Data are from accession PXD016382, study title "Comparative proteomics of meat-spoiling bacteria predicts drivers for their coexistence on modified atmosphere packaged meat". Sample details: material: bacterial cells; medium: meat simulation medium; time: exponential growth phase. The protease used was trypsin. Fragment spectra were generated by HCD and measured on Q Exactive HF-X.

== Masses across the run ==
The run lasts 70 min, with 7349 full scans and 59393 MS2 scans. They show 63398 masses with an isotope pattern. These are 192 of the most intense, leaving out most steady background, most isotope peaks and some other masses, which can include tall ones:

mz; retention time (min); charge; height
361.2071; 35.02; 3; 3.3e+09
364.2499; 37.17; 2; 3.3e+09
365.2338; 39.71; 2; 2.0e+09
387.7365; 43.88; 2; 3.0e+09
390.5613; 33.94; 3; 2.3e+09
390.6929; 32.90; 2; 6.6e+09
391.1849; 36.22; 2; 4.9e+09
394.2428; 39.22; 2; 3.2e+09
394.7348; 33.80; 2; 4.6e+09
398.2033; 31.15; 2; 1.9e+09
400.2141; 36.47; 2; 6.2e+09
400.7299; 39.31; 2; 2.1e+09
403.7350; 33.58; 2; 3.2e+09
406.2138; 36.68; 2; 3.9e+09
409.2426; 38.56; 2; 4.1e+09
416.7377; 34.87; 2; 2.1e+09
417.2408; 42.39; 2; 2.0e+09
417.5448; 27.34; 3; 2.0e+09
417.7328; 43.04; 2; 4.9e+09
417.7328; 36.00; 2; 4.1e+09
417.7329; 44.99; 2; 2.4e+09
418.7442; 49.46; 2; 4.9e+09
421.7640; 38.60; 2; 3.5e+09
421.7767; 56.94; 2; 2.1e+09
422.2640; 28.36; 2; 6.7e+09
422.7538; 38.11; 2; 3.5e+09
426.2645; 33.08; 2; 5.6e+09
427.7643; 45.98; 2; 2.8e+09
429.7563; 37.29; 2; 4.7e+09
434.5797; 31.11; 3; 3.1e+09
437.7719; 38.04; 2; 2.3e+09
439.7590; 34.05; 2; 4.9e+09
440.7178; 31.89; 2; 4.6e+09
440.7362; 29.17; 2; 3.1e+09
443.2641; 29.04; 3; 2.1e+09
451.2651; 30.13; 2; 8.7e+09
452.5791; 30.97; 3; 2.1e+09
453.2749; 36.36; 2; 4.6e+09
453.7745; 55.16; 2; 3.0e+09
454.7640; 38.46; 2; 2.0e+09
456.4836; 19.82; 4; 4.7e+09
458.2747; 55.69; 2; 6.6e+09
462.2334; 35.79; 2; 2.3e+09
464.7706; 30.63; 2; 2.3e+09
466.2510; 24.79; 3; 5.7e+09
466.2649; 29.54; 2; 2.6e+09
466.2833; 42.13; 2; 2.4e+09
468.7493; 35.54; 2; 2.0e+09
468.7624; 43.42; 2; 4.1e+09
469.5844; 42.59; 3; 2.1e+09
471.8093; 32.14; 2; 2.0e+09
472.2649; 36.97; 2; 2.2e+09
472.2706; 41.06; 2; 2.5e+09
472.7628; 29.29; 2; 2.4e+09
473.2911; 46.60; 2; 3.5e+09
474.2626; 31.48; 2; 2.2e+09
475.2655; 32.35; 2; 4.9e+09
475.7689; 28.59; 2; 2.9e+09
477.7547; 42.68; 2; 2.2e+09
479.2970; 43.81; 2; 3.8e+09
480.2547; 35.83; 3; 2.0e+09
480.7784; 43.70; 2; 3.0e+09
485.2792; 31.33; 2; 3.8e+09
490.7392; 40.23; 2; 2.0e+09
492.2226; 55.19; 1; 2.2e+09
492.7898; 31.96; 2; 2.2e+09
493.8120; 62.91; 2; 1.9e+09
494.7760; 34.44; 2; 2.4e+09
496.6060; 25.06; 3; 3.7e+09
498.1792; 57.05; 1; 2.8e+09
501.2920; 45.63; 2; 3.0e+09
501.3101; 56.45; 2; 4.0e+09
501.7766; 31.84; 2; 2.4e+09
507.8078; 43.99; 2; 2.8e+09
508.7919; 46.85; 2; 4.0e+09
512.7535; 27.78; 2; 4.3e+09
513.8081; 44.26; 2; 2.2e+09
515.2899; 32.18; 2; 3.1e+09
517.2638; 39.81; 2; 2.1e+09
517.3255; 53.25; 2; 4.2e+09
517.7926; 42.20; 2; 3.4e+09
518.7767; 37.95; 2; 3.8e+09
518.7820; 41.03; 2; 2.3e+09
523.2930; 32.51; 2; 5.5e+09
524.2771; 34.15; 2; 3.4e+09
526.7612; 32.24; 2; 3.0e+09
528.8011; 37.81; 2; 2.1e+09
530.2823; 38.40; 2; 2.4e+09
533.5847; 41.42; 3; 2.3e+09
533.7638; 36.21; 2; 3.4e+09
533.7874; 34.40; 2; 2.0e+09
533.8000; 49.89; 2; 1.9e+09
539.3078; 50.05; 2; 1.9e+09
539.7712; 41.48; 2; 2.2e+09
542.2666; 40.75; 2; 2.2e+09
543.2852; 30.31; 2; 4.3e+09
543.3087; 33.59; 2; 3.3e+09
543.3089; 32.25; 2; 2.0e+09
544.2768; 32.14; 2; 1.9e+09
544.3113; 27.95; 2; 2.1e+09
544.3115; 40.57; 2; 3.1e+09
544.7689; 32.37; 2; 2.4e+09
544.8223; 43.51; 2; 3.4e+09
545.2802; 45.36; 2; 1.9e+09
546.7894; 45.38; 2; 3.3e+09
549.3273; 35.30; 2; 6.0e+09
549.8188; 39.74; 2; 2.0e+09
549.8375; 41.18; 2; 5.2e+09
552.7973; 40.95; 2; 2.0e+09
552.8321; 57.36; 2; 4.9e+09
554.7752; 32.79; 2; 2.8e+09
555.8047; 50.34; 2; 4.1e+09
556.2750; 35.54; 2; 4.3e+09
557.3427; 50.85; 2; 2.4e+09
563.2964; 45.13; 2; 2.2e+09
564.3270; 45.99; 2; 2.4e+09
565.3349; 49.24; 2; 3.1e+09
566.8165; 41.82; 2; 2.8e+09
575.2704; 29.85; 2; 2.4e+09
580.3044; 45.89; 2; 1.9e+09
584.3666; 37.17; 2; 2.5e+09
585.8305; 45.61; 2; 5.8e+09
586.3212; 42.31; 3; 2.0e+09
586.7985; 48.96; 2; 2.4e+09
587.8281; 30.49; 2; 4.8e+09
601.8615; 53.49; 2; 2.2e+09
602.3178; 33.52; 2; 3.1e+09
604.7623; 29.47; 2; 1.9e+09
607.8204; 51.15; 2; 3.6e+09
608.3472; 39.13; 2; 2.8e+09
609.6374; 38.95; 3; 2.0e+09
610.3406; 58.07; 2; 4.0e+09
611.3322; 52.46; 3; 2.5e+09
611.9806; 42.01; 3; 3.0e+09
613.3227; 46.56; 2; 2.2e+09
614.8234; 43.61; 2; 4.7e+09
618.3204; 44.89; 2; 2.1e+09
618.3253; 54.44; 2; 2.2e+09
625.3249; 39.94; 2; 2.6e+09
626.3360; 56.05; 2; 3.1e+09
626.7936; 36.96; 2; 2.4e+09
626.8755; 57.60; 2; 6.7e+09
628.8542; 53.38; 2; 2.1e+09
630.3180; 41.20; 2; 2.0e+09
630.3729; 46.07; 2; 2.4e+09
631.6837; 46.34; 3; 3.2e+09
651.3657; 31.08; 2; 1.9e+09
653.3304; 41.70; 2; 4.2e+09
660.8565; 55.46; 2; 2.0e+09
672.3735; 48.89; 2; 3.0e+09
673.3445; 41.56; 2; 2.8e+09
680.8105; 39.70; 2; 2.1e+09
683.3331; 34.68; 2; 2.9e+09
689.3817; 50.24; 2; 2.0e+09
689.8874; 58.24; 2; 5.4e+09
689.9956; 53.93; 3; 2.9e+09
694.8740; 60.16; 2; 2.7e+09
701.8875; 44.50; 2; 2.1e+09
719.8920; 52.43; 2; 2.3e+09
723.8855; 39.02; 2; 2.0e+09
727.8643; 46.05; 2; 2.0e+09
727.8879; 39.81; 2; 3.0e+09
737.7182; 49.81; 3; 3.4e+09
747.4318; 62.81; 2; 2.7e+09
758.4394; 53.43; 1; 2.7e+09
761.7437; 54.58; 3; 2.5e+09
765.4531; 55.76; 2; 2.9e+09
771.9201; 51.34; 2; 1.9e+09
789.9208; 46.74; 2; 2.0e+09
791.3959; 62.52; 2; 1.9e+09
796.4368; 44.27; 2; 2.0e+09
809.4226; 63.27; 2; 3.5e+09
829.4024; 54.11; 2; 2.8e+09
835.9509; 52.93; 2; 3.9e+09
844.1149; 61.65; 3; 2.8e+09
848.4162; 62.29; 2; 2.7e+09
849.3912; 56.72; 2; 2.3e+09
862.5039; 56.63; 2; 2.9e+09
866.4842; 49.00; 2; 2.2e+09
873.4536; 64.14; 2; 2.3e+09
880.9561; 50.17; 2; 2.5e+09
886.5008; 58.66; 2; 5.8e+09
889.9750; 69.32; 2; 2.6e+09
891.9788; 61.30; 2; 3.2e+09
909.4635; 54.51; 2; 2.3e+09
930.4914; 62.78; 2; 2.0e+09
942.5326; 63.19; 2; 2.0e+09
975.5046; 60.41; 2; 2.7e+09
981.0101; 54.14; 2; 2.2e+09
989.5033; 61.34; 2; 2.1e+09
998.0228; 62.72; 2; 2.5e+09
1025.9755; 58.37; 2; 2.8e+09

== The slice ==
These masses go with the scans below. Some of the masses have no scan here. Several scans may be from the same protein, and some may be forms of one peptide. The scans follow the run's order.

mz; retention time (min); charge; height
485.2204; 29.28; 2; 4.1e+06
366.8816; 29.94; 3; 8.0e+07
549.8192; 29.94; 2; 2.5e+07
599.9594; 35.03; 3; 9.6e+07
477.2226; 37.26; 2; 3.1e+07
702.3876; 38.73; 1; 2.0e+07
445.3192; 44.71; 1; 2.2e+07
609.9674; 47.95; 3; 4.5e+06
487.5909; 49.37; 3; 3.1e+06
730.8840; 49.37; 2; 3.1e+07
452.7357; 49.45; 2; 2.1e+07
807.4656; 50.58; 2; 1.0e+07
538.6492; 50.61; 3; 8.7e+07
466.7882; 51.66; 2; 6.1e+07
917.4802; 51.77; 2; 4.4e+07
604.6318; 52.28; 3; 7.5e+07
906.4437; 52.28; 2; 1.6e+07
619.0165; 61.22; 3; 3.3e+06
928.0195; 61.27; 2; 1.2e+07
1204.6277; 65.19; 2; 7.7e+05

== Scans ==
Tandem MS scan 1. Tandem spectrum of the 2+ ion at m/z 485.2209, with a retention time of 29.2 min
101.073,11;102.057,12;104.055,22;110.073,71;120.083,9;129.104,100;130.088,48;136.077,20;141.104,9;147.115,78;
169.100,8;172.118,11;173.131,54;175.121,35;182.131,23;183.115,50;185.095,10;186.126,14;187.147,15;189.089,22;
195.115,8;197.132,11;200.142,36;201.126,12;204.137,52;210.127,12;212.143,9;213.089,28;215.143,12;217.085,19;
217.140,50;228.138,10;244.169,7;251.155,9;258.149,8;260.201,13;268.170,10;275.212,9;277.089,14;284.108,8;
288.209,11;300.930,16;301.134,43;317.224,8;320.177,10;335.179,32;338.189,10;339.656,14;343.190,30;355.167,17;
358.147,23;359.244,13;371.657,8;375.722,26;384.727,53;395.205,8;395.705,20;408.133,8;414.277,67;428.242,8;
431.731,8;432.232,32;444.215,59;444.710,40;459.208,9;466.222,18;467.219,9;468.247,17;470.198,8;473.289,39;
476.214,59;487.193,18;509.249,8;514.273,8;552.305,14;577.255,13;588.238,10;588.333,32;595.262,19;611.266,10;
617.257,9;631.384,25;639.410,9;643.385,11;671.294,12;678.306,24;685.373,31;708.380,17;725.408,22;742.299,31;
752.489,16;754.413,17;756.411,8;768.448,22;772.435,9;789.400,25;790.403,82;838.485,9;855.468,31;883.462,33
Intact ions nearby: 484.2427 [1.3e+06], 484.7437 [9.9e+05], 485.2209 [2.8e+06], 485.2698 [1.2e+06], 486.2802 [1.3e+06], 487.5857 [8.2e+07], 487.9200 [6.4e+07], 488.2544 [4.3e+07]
Leading candidate: QVM[Oxidation]EMMGK
Probability: 0.99
From: GMP synthase [glutamine-hydrolyzing] (guaA, A0ABP2B312)
Peak annotations: 147.12 y1 | 204.14 y2 | 335.18 y3 | 466.22 y4 | 595.26 y5 | 742.30 y6 | 371.66 y6(2+) | 228.14 b2 | 129.10 y1-H2O | 130.09 y1-NH3 | 186.13 y2-H2O | 577.26 y5-H2O | 678.31 y6-CH4SO | 339.66 y6-CH4SO(2+) | 210.13 b2-H2O | 358.15 b3-NH3 | 487.19 b4-NH3 | 617.26 b5-H2O | 101.07 a1 | 200.14 a2 | 476.21 prec-H2O(2+) | 408.13 internal-M[Oxidation]EM | 102.06 Imm-E | 104.06 Imm-M

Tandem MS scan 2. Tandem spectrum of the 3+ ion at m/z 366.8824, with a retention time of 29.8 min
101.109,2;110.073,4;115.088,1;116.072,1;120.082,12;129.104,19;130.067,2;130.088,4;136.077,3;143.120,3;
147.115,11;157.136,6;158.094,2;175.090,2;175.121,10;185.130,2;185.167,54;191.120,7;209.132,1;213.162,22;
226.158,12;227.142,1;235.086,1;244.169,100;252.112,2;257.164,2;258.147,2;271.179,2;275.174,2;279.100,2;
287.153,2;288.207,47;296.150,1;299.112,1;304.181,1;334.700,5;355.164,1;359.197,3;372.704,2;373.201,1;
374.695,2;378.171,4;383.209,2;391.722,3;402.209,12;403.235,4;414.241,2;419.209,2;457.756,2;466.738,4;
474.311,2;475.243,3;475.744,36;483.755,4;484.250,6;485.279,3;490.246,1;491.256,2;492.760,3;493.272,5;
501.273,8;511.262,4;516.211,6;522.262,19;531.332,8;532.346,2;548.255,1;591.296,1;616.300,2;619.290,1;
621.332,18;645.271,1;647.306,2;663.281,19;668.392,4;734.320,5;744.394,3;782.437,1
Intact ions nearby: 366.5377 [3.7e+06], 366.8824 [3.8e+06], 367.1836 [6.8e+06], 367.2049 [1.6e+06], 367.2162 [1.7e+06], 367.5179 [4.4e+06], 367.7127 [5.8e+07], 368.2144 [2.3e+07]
Leading candidate: LAGIKDPEQK
Probability: 0.90
From: GMP synthase [glutamine-hydrolyzing] (guaA, A0ABP2B312)
Peak annotations: 147.12 y1 | 275.17 y2 | 501.27 y4 | 616.30 y5 | 744.39 y6 | 372.70 y6(2+) | 457.76 y8(2+) | 493.27 y9(2+) | 185.13 b2 | 129.10 y1-H2O | 130.09 y1-NH3 | 257.16 y2-H2O | 258.15 y2-NH3 | 484.25 y4-NH3 | 157.14 a2 | 101.11 Imm-K

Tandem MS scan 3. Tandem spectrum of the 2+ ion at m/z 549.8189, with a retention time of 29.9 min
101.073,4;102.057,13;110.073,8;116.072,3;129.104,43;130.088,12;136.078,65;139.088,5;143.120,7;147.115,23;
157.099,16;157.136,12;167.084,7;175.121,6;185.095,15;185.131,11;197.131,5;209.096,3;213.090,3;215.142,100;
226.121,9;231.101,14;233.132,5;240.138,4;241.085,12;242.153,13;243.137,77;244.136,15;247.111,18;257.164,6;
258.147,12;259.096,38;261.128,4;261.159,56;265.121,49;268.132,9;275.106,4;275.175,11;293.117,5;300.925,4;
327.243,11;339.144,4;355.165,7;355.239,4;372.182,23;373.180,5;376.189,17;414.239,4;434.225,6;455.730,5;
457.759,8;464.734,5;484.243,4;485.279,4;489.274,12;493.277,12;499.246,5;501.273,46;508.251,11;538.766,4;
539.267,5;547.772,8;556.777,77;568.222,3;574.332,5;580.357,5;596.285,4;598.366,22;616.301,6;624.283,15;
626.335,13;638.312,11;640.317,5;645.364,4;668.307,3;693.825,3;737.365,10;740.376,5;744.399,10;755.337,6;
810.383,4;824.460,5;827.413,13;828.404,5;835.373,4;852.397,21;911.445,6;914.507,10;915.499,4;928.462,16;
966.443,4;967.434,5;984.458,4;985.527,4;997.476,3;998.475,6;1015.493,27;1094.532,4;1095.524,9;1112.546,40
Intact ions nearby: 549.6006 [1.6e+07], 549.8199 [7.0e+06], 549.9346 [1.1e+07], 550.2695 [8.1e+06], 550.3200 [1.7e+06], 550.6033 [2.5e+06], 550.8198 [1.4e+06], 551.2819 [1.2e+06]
Same neutral mass as scan 2, in a different charge state and at about the same time. Recurring here: that scan's b2, y1, y2, y4, y5, y6, y8(2+) and y9(2+).
Leading candidate: LAGIKDPEQK
Probability: 0.99
From: GMP synthase [glutamine-hydrolyzing] (guaA, A0ABP2B312)
Peak annotations: 147.12 y1 | 275.18 y2 | 501.27 y4 | 616.30 y5 | 744.40 y6 | 914.51 y8 | 457.76 y8(2+) | 493.28 y9(2+) | 185.13 b2 | 242.15 b3 | 355.24 b4 | 598.37 b6 | 824.46 b8 | 129.10 y1-H2O | 130.09 y1-NH3 | 257.16 y2-H2O | 258.15 y2-NH3 | 484.24 y4-NH3 | 580.36 b6-H2O | 157.14 a2 | 327.24 a4 | 101.07 Imm-Q | 102.06 Imm-E
Looks chimeric with: IEEYPSTSNHIDNK (3+), giving 243.14 b2 | 261.16 y2 | 372.18 b3 | 376.19 y3 | 489.27 y4 | 626.34 y5 | 740.38 y6 | 827.41 y7 | 928.46 y8 | 1015.49 y9 | 1112.55 y10

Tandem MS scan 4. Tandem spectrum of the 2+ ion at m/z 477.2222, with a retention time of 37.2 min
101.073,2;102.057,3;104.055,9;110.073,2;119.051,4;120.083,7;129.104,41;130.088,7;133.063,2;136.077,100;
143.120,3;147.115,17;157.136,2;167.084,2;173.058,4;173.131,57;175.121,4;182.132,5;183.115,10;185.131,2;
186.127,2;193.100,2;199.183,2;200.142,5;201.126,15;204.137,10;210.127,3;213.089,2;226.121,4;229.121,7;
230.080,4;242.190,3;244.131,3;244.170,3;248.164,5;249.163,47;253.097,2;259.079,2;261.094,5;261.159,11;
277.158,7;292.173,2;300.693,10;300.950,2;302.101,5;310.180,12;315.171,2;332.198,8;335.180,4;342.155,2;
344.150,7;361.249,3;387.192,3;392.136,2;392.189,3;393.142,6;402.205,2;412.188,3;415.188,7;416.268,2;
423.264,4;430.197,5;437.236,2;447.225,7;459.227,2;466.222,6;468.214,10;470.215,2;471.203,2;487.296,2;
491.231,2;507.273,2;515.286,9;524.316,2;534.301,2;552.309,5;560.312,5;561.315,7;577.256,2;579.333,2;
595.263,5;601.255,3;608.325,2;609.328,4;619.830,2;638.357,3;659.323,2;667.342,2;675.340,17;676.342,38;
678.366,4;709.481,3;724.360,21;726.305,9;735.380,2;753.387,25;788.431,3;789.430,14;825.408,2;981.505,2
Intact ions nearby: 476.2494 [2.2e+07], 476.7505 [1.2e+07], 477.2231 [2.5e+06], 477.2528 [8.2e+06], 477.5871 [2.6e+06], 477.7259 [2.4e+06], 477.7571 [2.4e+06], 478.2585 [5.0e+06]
Against scan 1, the neutral mass is about 16.00 Da lighter. Recurring here: scan 1's y1, y2, y3, y4 and y5. Moved by the same mass: that scan's y6 to 726.31.
Leading candidate: QVMEMMGK
Probability: 0.90
From: GMP synthase [glutamine-hydrolyzing] (guaA, A0ABP2B312)
Peak annotations: 147.12 y1 | 204.14 y2 | 335.18 y3 | 466.22 y4 | 595.26 y5 | 726.31 y6 | 129.10 y1-H2O | 130.09 y1-NH3 | 186.13 y2-H2O | 577.26 y5-H2O | 210.13 b2-H2O | 342.16 b3-NH3 | 470.22 b4-H2O | 471.20 b4-NH3 | 601.26 b5-H2O | 101.07 a1 | 200.14 a2 | 468.21 prec-H2O(2+) | 102.06 Imm-E | 104.06 Imm-M
Looks chimeric with: YLDIDANK (2+), giving 261.16 y2 | 277.16 b2 | 332.20 y3 | 392.19 b3 | 447.23 y4 | 560.31 y5 | 675.34 y6

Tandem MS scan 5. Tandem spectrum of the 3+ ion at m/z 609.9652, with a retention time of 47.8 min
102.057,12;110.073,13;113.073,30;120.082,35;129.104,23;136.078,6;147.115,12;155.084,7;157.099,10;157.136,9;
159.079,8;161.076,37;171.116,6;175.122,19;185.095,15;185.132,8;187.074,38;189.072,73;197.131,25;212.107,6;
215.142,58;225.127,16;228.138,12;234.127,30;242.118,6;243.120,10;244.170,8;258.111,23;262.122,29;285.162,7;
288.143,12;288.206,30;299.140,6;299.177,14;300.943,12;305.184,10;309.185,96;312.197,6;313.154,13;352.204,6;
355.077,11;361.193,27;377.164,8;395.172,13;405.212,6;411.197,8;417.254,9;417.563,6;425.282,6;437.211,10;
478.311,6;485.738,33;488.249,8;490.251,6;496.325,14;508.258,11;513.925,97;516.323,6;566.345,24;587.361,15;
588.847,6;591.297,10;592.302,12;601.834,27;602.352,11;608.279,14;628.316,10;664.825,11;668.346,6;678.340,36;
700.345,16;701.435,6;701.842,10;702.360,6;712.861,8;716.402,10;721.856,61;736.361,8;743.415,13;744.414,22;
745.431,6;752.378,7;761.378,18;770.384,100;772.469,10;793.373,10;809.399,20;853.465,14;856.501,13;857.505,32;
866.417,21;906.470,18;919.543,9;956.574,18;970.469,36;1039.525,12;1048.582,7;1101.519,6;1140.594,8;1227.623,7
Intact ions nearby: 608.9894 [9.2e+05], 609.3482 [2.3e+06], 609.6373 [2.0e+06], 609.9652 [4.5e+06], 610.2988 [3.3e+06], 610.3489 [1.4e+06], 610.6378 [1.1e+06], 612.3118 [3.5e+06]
Leading candidate: ELGEALNMPHEM[Oxidation]VWR
Probability: 0.98
From: GMP synthase [glutamine-hydrolyzing] (guaA, A0ABP2B312)
Peak annotations: 175.12 y1 | 736.36 y5 | 437.21 y6(2+) | 970.47 y7 | 485.74 y7(2+) | 1101.52 y8 | 608.28 y9(2+) | 664.83 y10(2+) | 700.35 y11(2+) | 793.37 y13(2+) | 405.21 y6-CH4SO(2+) | 906.47 y7-CH4SO | 668.35 y11-CH4SO(2+) | 761.38 y13-CH4SO(2+) | 225.13 b2-H2O | 411.20 b4-H2O | 102.06 a1 | 215.14 a2 | 110.07 Imm-H
Looks chimeric with: GMVPSGASTGEHEAVELR (3+), giving 189.07 b2 | 288.14 b3 | 288.21 y2 | 417.25 y3 | 516.32 y4 | 587.36 y5 | 716.40 y6 | 853.47 y7 | 1039.53 y9

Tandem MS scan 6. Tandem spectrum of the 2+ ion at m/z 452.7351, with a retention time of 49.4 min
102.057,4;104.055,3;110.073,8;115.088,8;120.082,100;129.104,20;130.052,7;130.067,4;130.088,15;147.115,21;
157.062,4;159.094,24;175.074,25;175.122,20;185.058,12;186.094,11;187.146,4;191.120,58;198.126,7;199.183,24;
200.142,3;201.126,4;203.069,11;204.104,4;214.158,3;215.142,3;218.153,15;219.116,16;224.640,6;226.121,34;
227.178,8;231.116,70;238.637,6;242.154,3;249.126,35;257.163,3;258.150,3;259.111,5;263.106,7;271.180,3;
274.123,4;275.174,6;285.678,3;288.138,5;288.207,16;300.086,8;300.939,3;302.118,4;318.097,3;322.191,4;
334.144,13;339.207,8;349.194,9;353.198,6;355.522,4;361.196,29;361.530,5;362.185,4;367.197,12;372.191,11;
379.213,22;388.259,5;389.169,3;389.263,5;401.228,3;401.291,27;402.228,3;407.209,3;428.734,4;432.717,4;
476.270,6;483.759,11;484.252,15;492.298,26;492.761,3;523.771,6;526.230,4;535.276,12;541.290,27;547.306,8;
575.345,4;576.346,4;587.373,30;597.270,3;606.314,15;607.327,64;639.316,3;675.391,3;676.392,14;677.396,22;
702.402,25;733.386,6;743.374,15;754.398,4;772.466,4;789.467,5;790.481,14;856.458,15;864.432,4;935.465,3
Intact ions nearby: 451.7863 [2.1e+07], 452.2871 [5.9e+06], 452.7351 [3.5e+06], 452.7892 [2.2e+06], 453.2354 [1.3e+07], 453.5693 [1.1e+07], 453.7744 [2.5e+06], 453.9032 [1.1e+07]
Leading candidate: DSDWILR
Probability: 0.99
From: GMP synthase [glutamine-hydrolyzing] (guaA, A0ABP2B312)
Peak annotations: 175.12 y1 | 288.21 y2 | 401.29 y3 | 587.37 y4 | 702.40 y5 | 203.07 b2 | 318.10 b3 | 271.18 y2-NH3 | 285.68 y4-NH3(2+) | 185.06 b2-H2O | 300.09 b3-H2O | 175.07 a2 | 159.09 Imm-W
Looks chimeric with: EFPQIHAWMAK (3+), giving 147.12 y1 | 218.15 y2 | 349.19 y3 | 535.28 y4 | 606.31 y5 | 743.37 y6 | 856.46 y7

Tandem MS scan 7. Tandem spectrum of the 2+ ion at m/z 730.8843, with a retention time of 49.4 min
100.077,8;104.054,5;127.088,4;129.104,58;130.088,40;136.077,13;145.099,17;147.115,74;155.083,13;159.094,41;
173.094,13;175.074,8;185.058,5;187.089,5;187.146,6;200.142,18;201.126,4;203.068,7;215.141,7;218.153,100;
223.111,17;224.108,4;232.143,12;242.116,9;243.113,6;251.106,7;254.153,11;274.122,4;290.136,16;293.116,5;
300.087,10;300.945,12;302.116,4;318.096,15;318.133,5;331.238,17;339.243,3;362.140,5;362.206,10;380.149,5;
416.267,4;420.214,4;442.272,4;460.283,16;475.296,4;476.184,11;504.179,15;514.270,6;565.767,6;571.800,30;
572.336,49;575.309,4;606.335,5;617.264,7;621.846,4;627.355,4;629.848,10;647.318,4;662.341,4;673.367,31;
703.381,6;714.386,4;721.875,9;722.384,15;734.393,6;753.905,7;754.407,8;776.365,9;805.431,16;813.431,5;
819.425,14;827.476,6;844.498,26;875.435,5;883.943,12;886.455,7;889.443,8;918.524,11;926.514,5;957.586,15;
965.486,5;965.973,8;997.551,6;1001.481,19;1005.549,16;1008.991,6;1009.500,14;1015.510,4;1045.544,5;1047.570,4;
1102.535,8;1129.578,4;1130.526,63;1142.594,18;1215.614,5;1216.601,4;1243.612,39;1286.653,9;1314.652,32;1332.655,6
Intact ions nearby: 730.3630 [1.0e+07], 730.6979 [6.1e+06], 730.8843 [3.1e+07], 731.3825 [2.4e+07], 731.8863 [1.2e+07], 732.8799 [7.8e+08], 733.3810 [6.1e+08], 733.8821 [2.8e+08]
Against scan 6, the neutral mass is about 556.30 Da heavier. The peaks in common include that scan's b2 and b3. Shifted by that mass: scan 6's y2 to 844.50 (y7 here), y3 to 957.59 (y8 here).
Leading candidate: DSDWILRDEIAK
Probability: 0.99
From: GMP synthase [glutamine-hydrolyzing] (guaA, A0ABP2B312)
Peak annotations: 147.12 y1 | 218.15 y2 | 331.24 y3 | 460.28 y4 | 575.31 y5 | 844.50 y7 | 957.59 y8 | 572.34 y9(2+) | 629.85 y10(2+) | 673.37 y11(2+) | 203.07 b2 | 318.10 b3 | 504.18 b4 | 617.26 b5 | 886.46 b7 | 1001.48 b8 | 1130.53 b9 | 565.77 b9(2+) | 1243.61 b10 | 1314.65 b11 | 129.10 y1-H2O | 130.09 y1-NH3 | 200.14 y2-H2O | 201.13 y2-NH3 | 442.27 y4-H2O | 714.39 y6-NH3 | 827.48 y7-NH3 | 185.06 b2-H2O | 300.09 b3-H2O | 175.07 a2 | 476.18 a4 | 1102.54 a9 | 1215.61 a10 | 1286.65 a11 | 721.88 prec-H2O(2+) | 274.12 internal-DW-CO | 302.12 internal-DW | 514.27 internal-LRDE | 159.09 Imm-W
Looks chimeric with: LTNQSLAQMIGGTK (2+), giving 215.14 b2 | 362.21 y4 | 475.30 y5 | 606.34 y6 | 734.39 y7 | 805.43 y8 | 918.52 y9 | 1005.55 y10

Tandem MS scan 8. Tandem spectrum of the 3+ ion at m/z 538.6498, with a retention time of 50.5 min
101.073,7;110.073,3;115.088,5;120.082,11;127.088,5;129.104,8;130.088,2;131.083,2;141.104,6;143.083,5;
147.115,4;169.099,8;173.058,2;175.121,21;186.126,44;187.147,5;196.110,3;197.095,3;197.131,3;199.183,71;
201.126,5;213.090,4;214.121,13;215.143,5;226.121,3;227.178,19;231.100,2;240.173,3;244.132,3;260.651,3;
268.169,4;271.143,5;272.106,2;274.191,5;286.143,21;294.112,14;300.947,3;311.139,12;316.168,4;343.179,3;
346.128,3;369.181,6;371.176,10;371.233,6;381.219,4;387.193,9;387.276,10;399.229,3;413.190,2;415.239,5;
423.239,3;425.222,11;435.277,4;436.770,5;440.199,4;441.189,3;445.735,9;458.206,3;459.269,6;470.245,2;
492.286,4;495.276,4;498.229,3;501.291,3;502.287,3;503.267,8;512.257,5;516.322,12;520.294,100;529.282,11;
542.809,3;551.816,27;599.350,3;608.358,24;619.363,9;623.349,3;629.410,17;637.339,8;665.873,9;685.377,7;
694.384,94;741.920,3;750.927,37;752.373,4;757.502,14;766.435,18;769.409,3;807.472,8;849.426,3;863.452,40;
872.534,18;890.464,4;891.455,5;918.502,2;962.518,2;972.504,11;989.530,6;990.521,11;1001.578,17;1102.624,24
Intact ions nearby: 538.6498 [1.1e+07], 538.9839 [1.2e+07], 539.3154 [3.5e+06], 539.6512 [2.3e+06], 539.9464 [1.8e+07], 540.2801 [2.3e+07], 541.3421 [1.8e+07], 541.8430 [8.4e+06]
Leading candidate: ILGDITEDKLEIVR
Probability: 0.99
From: GMP synthase [glutamine-hydrolyzing] (guaA, A0ABP2B312)
Peak annotations: 175.12 y1 | 274.19 y2 | 387.28 y3 | 516.32 y4 | 629.41 y5 | 757.50 y6 | 872.53 y7 | 436.77 y7(2+) | 1001.58 y8 | 501.29 y8(2+) | 1102.62 y9 | 551.82 y9(2+) | 608.36 y10(2+) | 665.87 y11(2+) | 694.38 y12(2+) | 750.93 y13(2+) | 227.18 b2 | 399.23 b4 | 492.29 y8-H2O(2+) | 542.81 y9-H2O(2+) | 599.35 y10-H2O(2+) | 685.38 y12-H2O(2+) | 741.92 y13-H2O(2+) | 381.22 b4-H2O | 199.18 a2 | 371.23 a4 | 807.47 prec(2+) | 173.06 internal-GD | 187.15 internal-IT-CO | 197.13 internal-IT-H2O | 213.09 internal-TE-H2O | 215.14 internal-IT | 231.10 internal-TE | 244.13 internal-DK | 286.14 internal-LGD | 346.13 internal-TED | 387.19 internal-GDIT

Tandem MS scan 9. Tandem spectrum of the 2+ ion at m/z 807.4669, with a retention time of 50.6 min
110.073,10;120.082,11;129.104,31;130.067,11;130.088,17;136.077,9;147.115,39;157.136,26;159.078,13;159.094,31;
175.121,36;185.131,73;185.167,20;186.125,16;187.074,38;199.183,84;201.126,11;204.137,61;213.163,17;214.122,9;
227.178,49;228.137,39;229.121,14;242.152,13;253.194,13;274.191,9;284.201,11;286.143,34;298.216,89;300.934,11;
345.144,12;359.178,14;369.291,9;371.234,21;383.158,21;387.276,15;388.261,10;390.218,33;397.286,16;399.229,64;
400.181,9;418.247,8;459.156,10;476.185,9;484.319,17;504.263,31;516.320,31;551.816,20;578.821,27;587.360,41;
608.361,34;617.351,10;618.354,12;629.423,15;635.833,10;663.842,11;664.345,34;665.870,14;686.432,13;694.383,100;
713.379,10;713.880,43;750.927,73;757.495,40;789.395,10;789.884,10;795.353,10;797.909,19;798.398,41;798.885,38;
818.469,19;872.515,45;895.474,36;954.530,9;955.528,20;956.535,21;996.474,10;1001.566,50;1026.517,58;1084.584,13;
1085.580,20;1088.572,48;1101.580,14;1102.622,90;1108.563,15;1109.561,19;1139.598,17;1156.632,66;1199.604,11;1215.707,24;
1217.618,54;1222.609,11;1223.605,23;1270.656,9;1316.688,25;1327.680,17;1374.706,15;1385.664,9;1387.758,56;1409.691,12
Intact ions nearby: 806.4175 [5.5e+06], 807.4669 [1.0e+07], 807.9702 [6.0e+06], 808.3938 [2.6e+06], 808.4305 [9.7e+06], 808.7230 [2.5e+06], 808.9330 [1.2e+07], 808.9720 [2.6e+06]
Same neutral mass as scan 8, in a different charge state and at about the same time. Shared peaks include scan 8's y6, y8, y9, y9(2+), y10(2+), y11(2+), y12(2+) and y13(2+).
Leading candidate: ILGDITEDKLEIVR
Probability: 0.99
From: GMP synthase [glutamine-hydrolyzing] (guaA, A0ABP2B312)
Peak annotations: 175.12 y1 | 274.19 y2 | 387.28 y3 | 516.32 y4 | 757.50 y6 | 1001.57 y8 | 1102.62 y9 | 551.82 y9(2+) | 1215.71 y10 | 608.36 y10(2+) | 665.87 y11(2+) | 1387.76 y12 | 694.38 y12(2+) | 750.93 y13(2+) | 227.18 b2 | 284.20 b3 | 399.23 b4 | 199.18 a2 | 371.23 a4 | 286.14 internal-LGD | 484.32 internal-KLEI
Looks chimeric with: ALLVESEDAVAQQIK (2+), giving 147.12 y1 | 185.13 b2 | 298.22 b3 | 388.26 y3 | 397.29 b4 | 587.36 y5 | 686.43 y6 | 1088.57 y10 | 1217.62 y11 | 1316.69 y12

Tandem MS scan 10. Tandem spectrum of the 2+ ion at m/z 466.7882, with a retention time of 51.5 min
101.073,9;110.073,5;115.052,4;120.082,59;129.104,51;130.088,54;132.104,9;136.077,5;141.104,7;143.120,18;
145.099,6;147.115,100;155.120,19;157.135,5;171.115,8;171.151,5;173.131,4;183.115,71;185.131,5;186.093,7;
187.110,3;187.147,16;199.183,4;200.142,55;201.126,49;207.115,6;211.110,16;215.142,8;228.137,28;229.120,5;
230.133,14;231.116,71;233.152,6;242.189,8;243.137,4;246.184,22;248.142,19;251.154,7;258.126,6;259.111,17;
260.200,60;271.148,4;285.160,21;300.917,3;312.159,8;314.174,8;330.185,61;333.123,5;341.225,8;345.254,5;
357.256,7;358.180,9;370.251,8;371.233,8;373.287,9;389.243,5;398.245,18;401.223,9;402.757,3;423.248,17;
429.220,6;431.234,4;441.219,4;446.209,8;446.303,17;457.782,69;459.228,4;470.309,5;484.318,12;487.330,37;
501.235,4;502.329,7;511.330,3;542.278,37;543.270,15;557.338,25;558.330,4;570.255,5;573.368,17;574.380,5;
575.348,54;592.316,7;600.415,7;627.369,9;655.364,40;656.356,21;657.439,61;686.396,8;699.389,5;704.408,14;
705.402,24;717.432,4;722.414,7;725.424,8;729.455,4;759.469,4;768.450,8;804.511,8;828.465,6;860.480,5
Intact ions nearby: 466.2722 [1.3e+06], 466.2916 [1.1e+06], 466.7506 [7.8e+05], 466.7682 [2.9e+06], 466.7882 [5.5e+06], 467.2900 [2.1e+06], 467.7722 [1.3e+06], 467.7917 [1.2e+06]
Leading candidate: QFGLNIIK
Probability: 0.99
From: GMP synthase [glutamine-hydrolyzing] (guaA, A0ABP2B312)
Peak annotations: 147.12 y1 | 260.20 y2 | 373.29 y3 | 487.33 y4 | 600.42 y5 | 657.44 y6 | 804.51 y7 | 402.76 y7(2+) | 129.10 y1-H2O | 130.09 y1-NH3 | 258.13 b2-H2O | 259.11 b2-NH3 | 429.22 b4-NH3 | 542.28 b5-H2O | 655.36 b6-H2O | 768.45 b7-H2O | 101.07 a1 | 248.14 a2 | 457.78 prec-H2O(2+) | 285.16 internal-GLN | 341.23 internal-LNI | 398.25 internal-GLNI | 120.08 Imm-F
Looks chimeric with: KLELPSGVAIEIK (3+), giving 242.19 b2 | 371.23 b3 | 389.24 y3 | 484.32 b4 | 502.33 y4 | 573.37 y5 | 725.42 b7 | 729.46 y7

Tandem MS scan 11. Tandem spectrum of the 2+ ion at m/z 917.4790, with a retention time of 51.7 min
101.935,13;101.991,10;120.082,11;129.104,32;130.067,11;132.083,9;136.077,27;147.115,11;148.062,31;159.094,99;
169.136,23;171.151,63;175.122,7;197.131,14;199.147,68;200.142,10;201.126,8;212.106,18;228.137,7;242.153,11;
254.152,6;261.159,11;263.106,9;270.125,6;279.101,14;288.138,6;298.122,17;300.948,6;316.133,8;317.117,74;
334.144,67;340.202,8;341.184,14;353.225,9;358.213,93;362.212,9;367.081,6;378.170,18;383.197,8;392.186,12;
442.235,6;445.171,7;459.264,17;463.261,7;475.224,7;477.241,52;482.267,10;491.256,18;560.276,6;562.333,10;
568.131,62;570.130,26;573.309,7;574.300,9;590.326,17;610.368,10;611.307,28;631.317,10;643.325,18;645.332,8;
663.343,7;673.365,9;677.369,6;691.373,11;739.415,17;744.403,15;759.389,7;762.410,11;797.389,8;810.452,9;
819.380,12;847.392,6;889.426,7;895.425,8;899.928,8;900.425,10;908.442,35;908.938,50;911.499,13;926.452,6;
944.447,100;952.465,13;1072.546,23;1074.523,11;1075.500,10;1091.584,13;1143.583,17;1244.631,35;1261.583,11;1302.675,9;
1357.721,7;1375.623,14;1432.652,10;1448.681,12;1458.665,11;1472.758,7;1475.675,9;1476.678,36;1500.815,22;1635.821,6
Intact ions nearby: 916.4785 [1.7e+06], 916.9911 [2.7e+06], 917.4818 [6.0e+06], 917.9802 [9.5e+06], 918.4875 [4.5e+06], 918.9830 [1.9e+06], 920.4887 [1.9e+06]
Leading candidate: VVYDITAKPPSTVEWE
Probability: 0.99
From: GMP synthase [glutamine-hydrolyzing] (guaA, A0ABP2B312)
Peak annotations: 148.06 y1 | 334.14 y2 | 847.39 y7 | 944.45 y8 | 1072.55 y9 | 1143.58 y10 | 1244.63 y11 | 1357.72 y12 | 1472.76 y13 | 1635.82 y14 | 199.15 b2 | 362.21 b3 | 477.24 b4 | 590.33 b5 | 691.37 b6 | 762.41 b7 | 1500.82 b14 | 316.13 y2-H2O | 673.37 b6-H2O | 744.40 b7-H2O | 171.15 a2 | 562.33 a5 | 200.14 internal-AK | 201.13 internal-TV | 279.10 internal-YD | 378.17 internal-VYD | 383.20 internal-PPST | 392.19 internal-YDI | 482.27 internal-PPSTV | 491.26 internal-VYDI | 611.31 internal-PPSTVE | 136.08 Imm-Y | 159.09 Imm-W

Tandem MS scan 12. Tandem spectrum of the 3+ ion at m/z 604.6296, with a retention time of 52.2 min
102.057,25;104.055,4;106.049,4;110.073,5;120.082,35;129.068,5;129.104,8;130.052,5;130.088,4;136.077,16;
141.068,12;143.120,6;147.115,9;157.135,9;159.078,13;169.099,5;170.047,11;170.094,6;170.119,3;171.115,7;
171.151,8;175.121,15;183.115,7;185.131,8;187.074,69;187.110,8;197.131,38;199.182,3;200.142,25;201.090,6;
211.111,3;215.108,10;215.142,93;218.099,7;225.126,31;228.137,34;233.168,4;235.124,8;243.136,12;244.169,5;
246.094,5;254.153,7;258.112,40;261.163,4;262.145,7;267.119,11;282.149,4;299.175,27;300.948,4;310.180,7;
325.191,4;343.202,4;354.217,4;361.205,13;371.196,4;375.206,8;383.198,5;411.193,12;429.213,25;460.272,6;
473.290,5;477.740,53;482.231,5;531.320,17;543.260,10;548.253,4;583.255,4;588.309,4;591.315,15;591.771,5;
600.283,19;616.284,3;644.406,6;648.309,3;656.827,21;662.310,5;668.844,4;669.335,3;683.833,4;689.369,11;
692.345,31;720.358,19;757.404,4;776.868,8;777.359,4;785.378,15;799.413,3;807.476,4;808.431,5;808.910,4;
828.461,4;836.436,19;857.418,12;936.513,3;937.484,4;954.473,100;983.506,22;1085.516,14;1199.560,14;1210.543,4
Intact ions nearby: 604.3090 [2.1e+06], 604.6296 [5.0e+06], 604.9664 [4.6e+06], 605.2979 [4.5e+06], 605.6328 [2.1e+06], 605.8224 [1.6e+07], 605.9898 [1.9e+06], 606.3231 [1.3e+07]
Relative to scan 5, this peptide measures about 16.01 Da lighter. Shared peaks include that scan's y1. Shifted by that mass, divided by the ion's charge: that scan's y5 to 720.36, y6(2+) to 429.21, y7 to 954.47, y7(2+) to 477.74, y8 to 1085.52.
Leading candidate: ELGEALNMPHEMVWR
Probability: 0.99
From: GMP synthase [glutamine-hydrolyzing] (guaA, A0ABP2B312)
Peak annotations: 175.12 y1 | 361.21 y2 | 460.27 y3 | 591.32 y4 | 720.36 y5 | 857.42 y6 | 429.21 y6(2+) | 954.47 y7 | 477.74 y7(2+) | 1085.52 y8 | 543.26 y8(2+) | 1199.56 y9 | 600.28 y9(2+) | 656.83 y10(2+) | 692.35 y11(2+) | 785.38 y13(2+) | 243.14 b2 | 591.77 y9-NH3(2+) | 648.31 y10-NH3(2+) | 683.83 y11-NH3(2+) | 776.87 y13-NH3(2+) | 225.13 b2-H2O | 282.15 b3-H2O | 411.19 b4-H2O | 482.23 b5-H2O | 102.06 a1 | 215.14 a2 | 143.12 internal-LG-CO | 157.14 internal-AL-CO | 159.08 internal-GE-CO | 171.12 internal-LG | 185.13 internal-AL | 187.07 internal-GE | 200.14 internal-LN-CO | 201.09 internal-EA | 218.10 internal-NM-CO | 228.14 internal-LN | 235.12 internal-PH | 246.09 internal-NM | 258.11 internal-GEA | 299.18 internal-ALN | 371.20 internal-LGEA | 104.06 Imm-M | 110.07 Imm-H

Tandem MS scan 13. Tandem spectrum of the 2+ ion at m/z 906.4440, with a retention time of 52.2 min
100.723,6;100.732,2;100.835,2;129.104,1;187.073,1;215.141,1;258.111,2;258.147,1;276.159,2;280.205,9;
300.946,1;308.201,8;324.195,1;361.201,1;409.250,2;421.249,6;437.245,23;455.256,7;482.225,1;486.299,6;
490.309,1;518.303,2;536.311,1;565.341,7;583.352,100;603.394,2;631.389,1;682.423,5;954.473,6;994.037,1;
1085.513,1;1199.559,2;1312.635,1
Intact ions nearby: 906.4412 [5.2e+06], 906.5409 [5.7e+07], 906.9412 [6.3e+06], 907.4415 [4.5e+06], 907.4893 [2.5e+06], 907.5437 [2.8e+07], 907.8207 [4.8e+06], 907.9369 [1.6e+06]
The same neutral mass as scan 12, at another charge and at about the same time. The peaks in common include that scan's y2, y7, y8 and y9.
Leading candidate: ELGEALNMPHEMVWR
Probability: 0.90
From: GMP synthase [glutamine-hydrolyzing] (guaA, A0ABP2B312)
Peak annotations: 361.20 y2 | 954.47 y7 | 1085.51 y8 | 1199.56 y9 | 1312.64 y10 | 482.23 b5-H2O | 215.14 a2

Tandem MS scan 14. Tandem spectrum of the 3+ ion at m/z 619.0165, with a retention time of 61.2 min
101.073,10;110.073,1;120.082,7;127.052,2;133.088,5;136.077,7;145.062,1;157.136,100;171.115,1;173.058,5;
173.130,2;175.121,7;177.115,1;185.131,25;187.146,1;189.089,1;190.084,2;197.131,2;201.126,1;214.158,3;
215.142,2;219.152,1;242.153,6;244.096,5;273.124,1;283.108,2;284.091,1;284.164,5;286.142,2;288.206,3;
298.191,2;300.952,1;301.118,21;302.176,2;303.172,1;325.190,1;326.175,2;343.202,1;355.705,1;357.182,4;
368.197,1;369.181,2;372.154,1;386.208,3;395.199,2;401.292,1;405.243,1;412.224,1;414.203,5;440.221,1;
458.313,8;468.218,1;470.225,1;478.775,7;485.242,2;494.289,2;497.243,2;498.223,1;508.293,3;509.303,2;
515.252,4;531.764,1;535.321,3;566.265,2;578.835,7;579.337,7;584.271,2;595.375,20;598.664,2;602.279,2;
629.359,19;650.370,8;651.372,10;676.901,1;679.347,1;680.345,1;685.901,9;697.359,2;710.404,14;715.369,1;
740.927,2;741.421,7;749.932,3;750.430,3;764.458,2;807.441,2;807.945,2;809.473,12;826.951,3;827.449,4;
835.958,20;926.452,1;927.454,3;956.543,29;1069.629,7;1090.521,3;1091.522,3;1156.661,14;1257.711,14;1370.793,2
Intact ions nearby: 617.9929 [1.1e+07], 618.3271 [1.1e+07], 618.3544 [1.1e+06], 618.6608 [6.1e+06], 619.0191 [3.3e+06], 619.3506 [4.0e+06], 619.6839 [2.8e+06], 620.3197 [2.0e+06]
Leading candidate: AIGDQLTSIFVDHGLLR
Probability: 0.99
From: GMP synthase [glutamine-hydrolyzing] (guaA, A0ABP2B312)
Peak annotations: 175.12 y1 | 288.21 y2 | 401.29 y3 | 458.31 y4 | 595.38 y5 | 298.19 y5(2+) | 710.40 y6 | 355.71 y6(2+) | 809.47 y7 | 405.24 y7(2+) | 956.54 y8 | 478.78 y8(2+) | 1069.63 y9 | 535.32 y9(2+) | 1156.66 y10 | 578.84 y10(2+) | 1257.71 y11 | 629.36 y11(2+) | 1370.79 y12 | 685.90 y12(2+) | 749.93 y13(2+) | 807.44 y14(2+) | 835.96 y15(2+) | 185.13 b2 | 242.15 b3 | 357.18 b4 | 485.24 b5 | 676.90 y12-H2O(2+) | 740.93 y13-H2O(2+) | 741.42 y13-NH3(2+) | 826.95 y15-H2O(2+) | 827.45 y15-NH3(2+) | 468.22 b5-NH3 | 157.14 a2 | 214.16 a3 | 145.06 internal-GD-CO | 171.12 internal-IG | 173.06 internal-GD | 173.13 internal-SI-CO | 187.15 internal-LT-CO | 189.09 internal-TS | 197.13 internal-LT-H2O | 201.13 internal-SI | 215.14 internal-LT | 244.10 internal-DQ | 284.16 internal-LTS-H2O | 286.14 internal-IGD | 301.12 internal-GDQ | 302.18 internal-LTS | 325.19 internal-QLT-H2O | 343.20 internal-QLT | 414.20 internal-IGDQ | 101.07 Imm-Q | 110.07 Imm-H | 120.08 Imm-F | 579.34 y10(2+)+i | 750.43 y13(2+)+i | 807.95 y14(2+)+i

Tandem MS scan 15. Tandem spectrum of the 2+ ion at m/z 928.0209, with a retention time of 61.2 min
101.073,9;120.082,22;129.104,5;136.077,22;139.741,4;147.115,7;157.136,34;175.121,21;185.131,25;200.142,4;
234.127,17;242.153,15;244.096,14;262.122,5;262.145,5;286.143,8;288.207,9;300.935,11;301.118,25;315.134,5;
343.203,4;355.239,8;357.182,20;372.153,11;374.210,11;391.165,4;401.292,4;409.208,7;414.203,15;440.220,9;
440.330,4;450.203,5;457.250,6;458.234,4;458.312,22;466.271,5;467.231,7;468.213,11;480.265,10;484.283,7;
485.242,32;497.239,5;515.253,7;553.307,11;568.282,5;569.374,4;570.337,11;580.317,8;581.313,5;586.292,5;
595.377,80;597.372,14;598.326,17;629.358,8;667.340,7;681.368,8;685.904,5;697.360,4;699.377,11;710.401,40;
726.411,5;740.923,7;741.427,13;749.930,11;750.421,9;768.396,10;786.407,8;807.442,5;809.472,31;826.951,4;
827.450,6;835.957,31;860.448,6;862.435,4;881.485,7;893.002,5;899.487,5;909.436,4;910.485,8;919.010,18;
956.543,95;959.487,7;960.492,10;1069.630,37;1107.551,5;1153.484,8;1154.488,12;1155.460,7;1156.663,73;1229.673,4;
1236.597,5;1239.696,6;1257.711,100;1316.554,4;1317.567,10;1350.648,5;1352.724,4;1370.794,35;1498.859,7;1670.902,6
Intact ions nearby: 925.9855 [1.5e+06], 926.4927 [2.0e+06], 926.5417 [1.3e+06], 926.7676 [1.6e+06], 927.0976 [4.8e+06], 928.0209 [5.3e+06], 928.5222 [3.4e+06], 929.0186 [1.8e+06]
The same neutral mass as scan 14, in a different charge state and at about the same time. The peaks in common include scan 14's y10, y11, y11(2+), y12, y12(2+), y13(2+), y14(2+) and y15(2+).
Leading candidate: AIGDQLTSIFVDHGLLR
Probability: 0.99
From: GMP synthase [glutamine-hydrolyzing] (guaA, A0ABP2B312)
Peak annotations: 175.12 y1 | 288.21 y2 | 401.29 y3 | 458.31 y4 | 595.38 y5 | 710.40 y6 | 809.47 y7 | 956.54 y8 | 1069.63 y9 | 1156.66 y10 | 1257.71 y11 | 629.36 y11(2+) | 1370.79 y12 | 685.90 y12(2+) | 1498.86 y13 | 749.93 y13(2+) | 807.44 y14(2+) | 1670.90 y15 | 835.96 y15(2+) | 185.13 b2 | 242.15 b3 | 357.18 b4 | 485.24 b5 | 598.33 b6 | 699.38 b7 | 786.41 b8 | 899.49 b9 | 1239.70 y11-H2O | 740.92 y13-H2O(2+) | 826.95 y15-H2O(2+) | 827.45 y15-NH3(2+) | 467.23 b5-H2O | 468.21 b5-NH3 | 580.32 b6-H2O | 681.37 b7-H2O | 768.40 b8-H2O | 881.49 b9-H2O | 157.14 a2 | 457.25 a5 | 919.01 prec-H2O(2+) | 244.10 internal-DQ | 286.14 internal-IGD | 301.12 internal-GDQ | 343.20 internal-QLT | 414.20 internal-IGDQ | 101.07 Imm-Q | 120.08 Imm-F

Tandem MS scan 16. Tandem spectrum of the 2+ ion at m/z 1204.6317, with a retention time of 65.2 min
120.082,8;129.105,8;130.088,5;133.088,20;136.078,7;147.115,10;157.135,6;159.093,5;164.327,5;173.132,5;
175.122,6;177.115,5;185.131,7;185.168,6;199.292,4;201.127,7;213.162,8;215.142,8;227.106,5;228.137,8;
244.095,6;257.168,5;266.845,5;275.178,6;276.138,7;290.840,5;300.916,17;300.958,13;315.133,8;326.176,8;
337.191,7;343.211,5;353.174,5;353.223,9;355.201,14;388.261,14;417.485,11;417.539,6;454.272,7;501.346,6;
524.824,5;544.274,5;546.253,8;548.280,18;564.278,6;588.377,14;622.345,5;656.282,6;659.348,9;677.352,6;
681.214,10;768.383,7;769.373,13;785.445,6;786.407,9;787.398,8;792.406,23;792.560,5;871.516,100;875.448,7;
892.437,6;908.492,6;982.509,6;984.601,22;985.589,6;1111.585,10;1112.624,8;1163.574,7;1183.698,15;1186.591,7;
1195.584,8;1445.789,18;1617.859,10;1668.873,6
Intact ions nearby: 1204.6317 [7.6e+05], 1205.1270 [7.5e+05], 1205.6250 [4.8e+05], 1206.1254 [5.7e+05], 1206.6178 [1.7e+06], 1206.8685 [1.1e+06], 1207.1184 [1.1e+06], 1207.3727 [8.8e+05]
Leading candidate: AITSVDGM[Oxidation]TADFAQLPWSLLQK
Probability: 0.90
From: GMP synthase [glutamine-hydrolyzing] (guaA, A0ABP2B312)
Peak annotations: 147.12 y1 | 275.18 y2 | 388.26 y3 | 501.35 y4 | 588.38 y5 | 871.52 y7 | 984.60 y8 | 1183.70 y10 | 1445.79 y12 | 185.13 b2 | 129.11 y1-H2O | 130.09 y1-NH3 | 355.20 b4-H2O | 454.27 b5-H2O | 157.14 a2 | 120.08 Imm-F | 159.09 Imm-W

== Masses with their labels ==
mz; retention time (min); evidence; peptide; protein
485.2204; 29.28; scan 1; QVM[Oxidation]EMMGK; guaA
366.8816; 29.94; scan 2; LAGIKDPEQK; guaA
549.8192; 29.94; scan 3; LAGIKDPEQK; guaA
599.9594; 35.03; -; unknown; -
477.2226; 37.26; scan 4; QVMEMMGK; guaA
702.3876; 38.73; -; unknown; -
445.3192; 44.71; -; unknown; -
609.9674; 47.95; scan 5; ELGEALNMPHEM[Oxidation]VWR; guaA
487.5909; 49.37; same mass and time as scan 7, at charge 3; DSDWILRDEIAK; guaA
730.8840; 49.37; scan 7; DSDWILRDEIAK; guaA
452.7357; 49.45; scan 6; DSDWILR; guaA
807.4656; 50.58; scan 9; ILGDITEDKLEIVR; guaA
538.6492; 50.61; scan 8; ILGDITEDKLEIVR; guaA
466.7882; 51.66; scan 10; QFGLNIIK; guaA
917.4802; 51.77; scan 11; VVYDITAKPPSTVEWE; guaA
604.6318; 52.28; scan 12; ELGEALNMPHEMVWR; guaA
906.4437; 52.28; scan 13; ELGEALNMPHEMVWR; guaA
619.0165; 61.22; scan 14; AIGDQLTSIFVDHGLLR; guaA
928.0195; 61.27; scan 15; AIGDQLTSIFVDHGLLR; guaA
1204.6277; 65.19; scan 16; AITSVDGM[Oxidation]TADFAQLPWSLLQK; guaA

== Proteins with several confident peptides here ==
- Scans 1, 2, 3, 4, 5, 6, 7, 8, 9, 10, 11, 12, 13, 14, 15 and 16: 10 peptides of GMP synthase [glutamine-hydrolyzing] (guaA, A0ABP2B312). These scans cover residues 244-260, 266-281, 292-301, 377-391, 403-428, 465-486 and 501-516 of its 516 residues.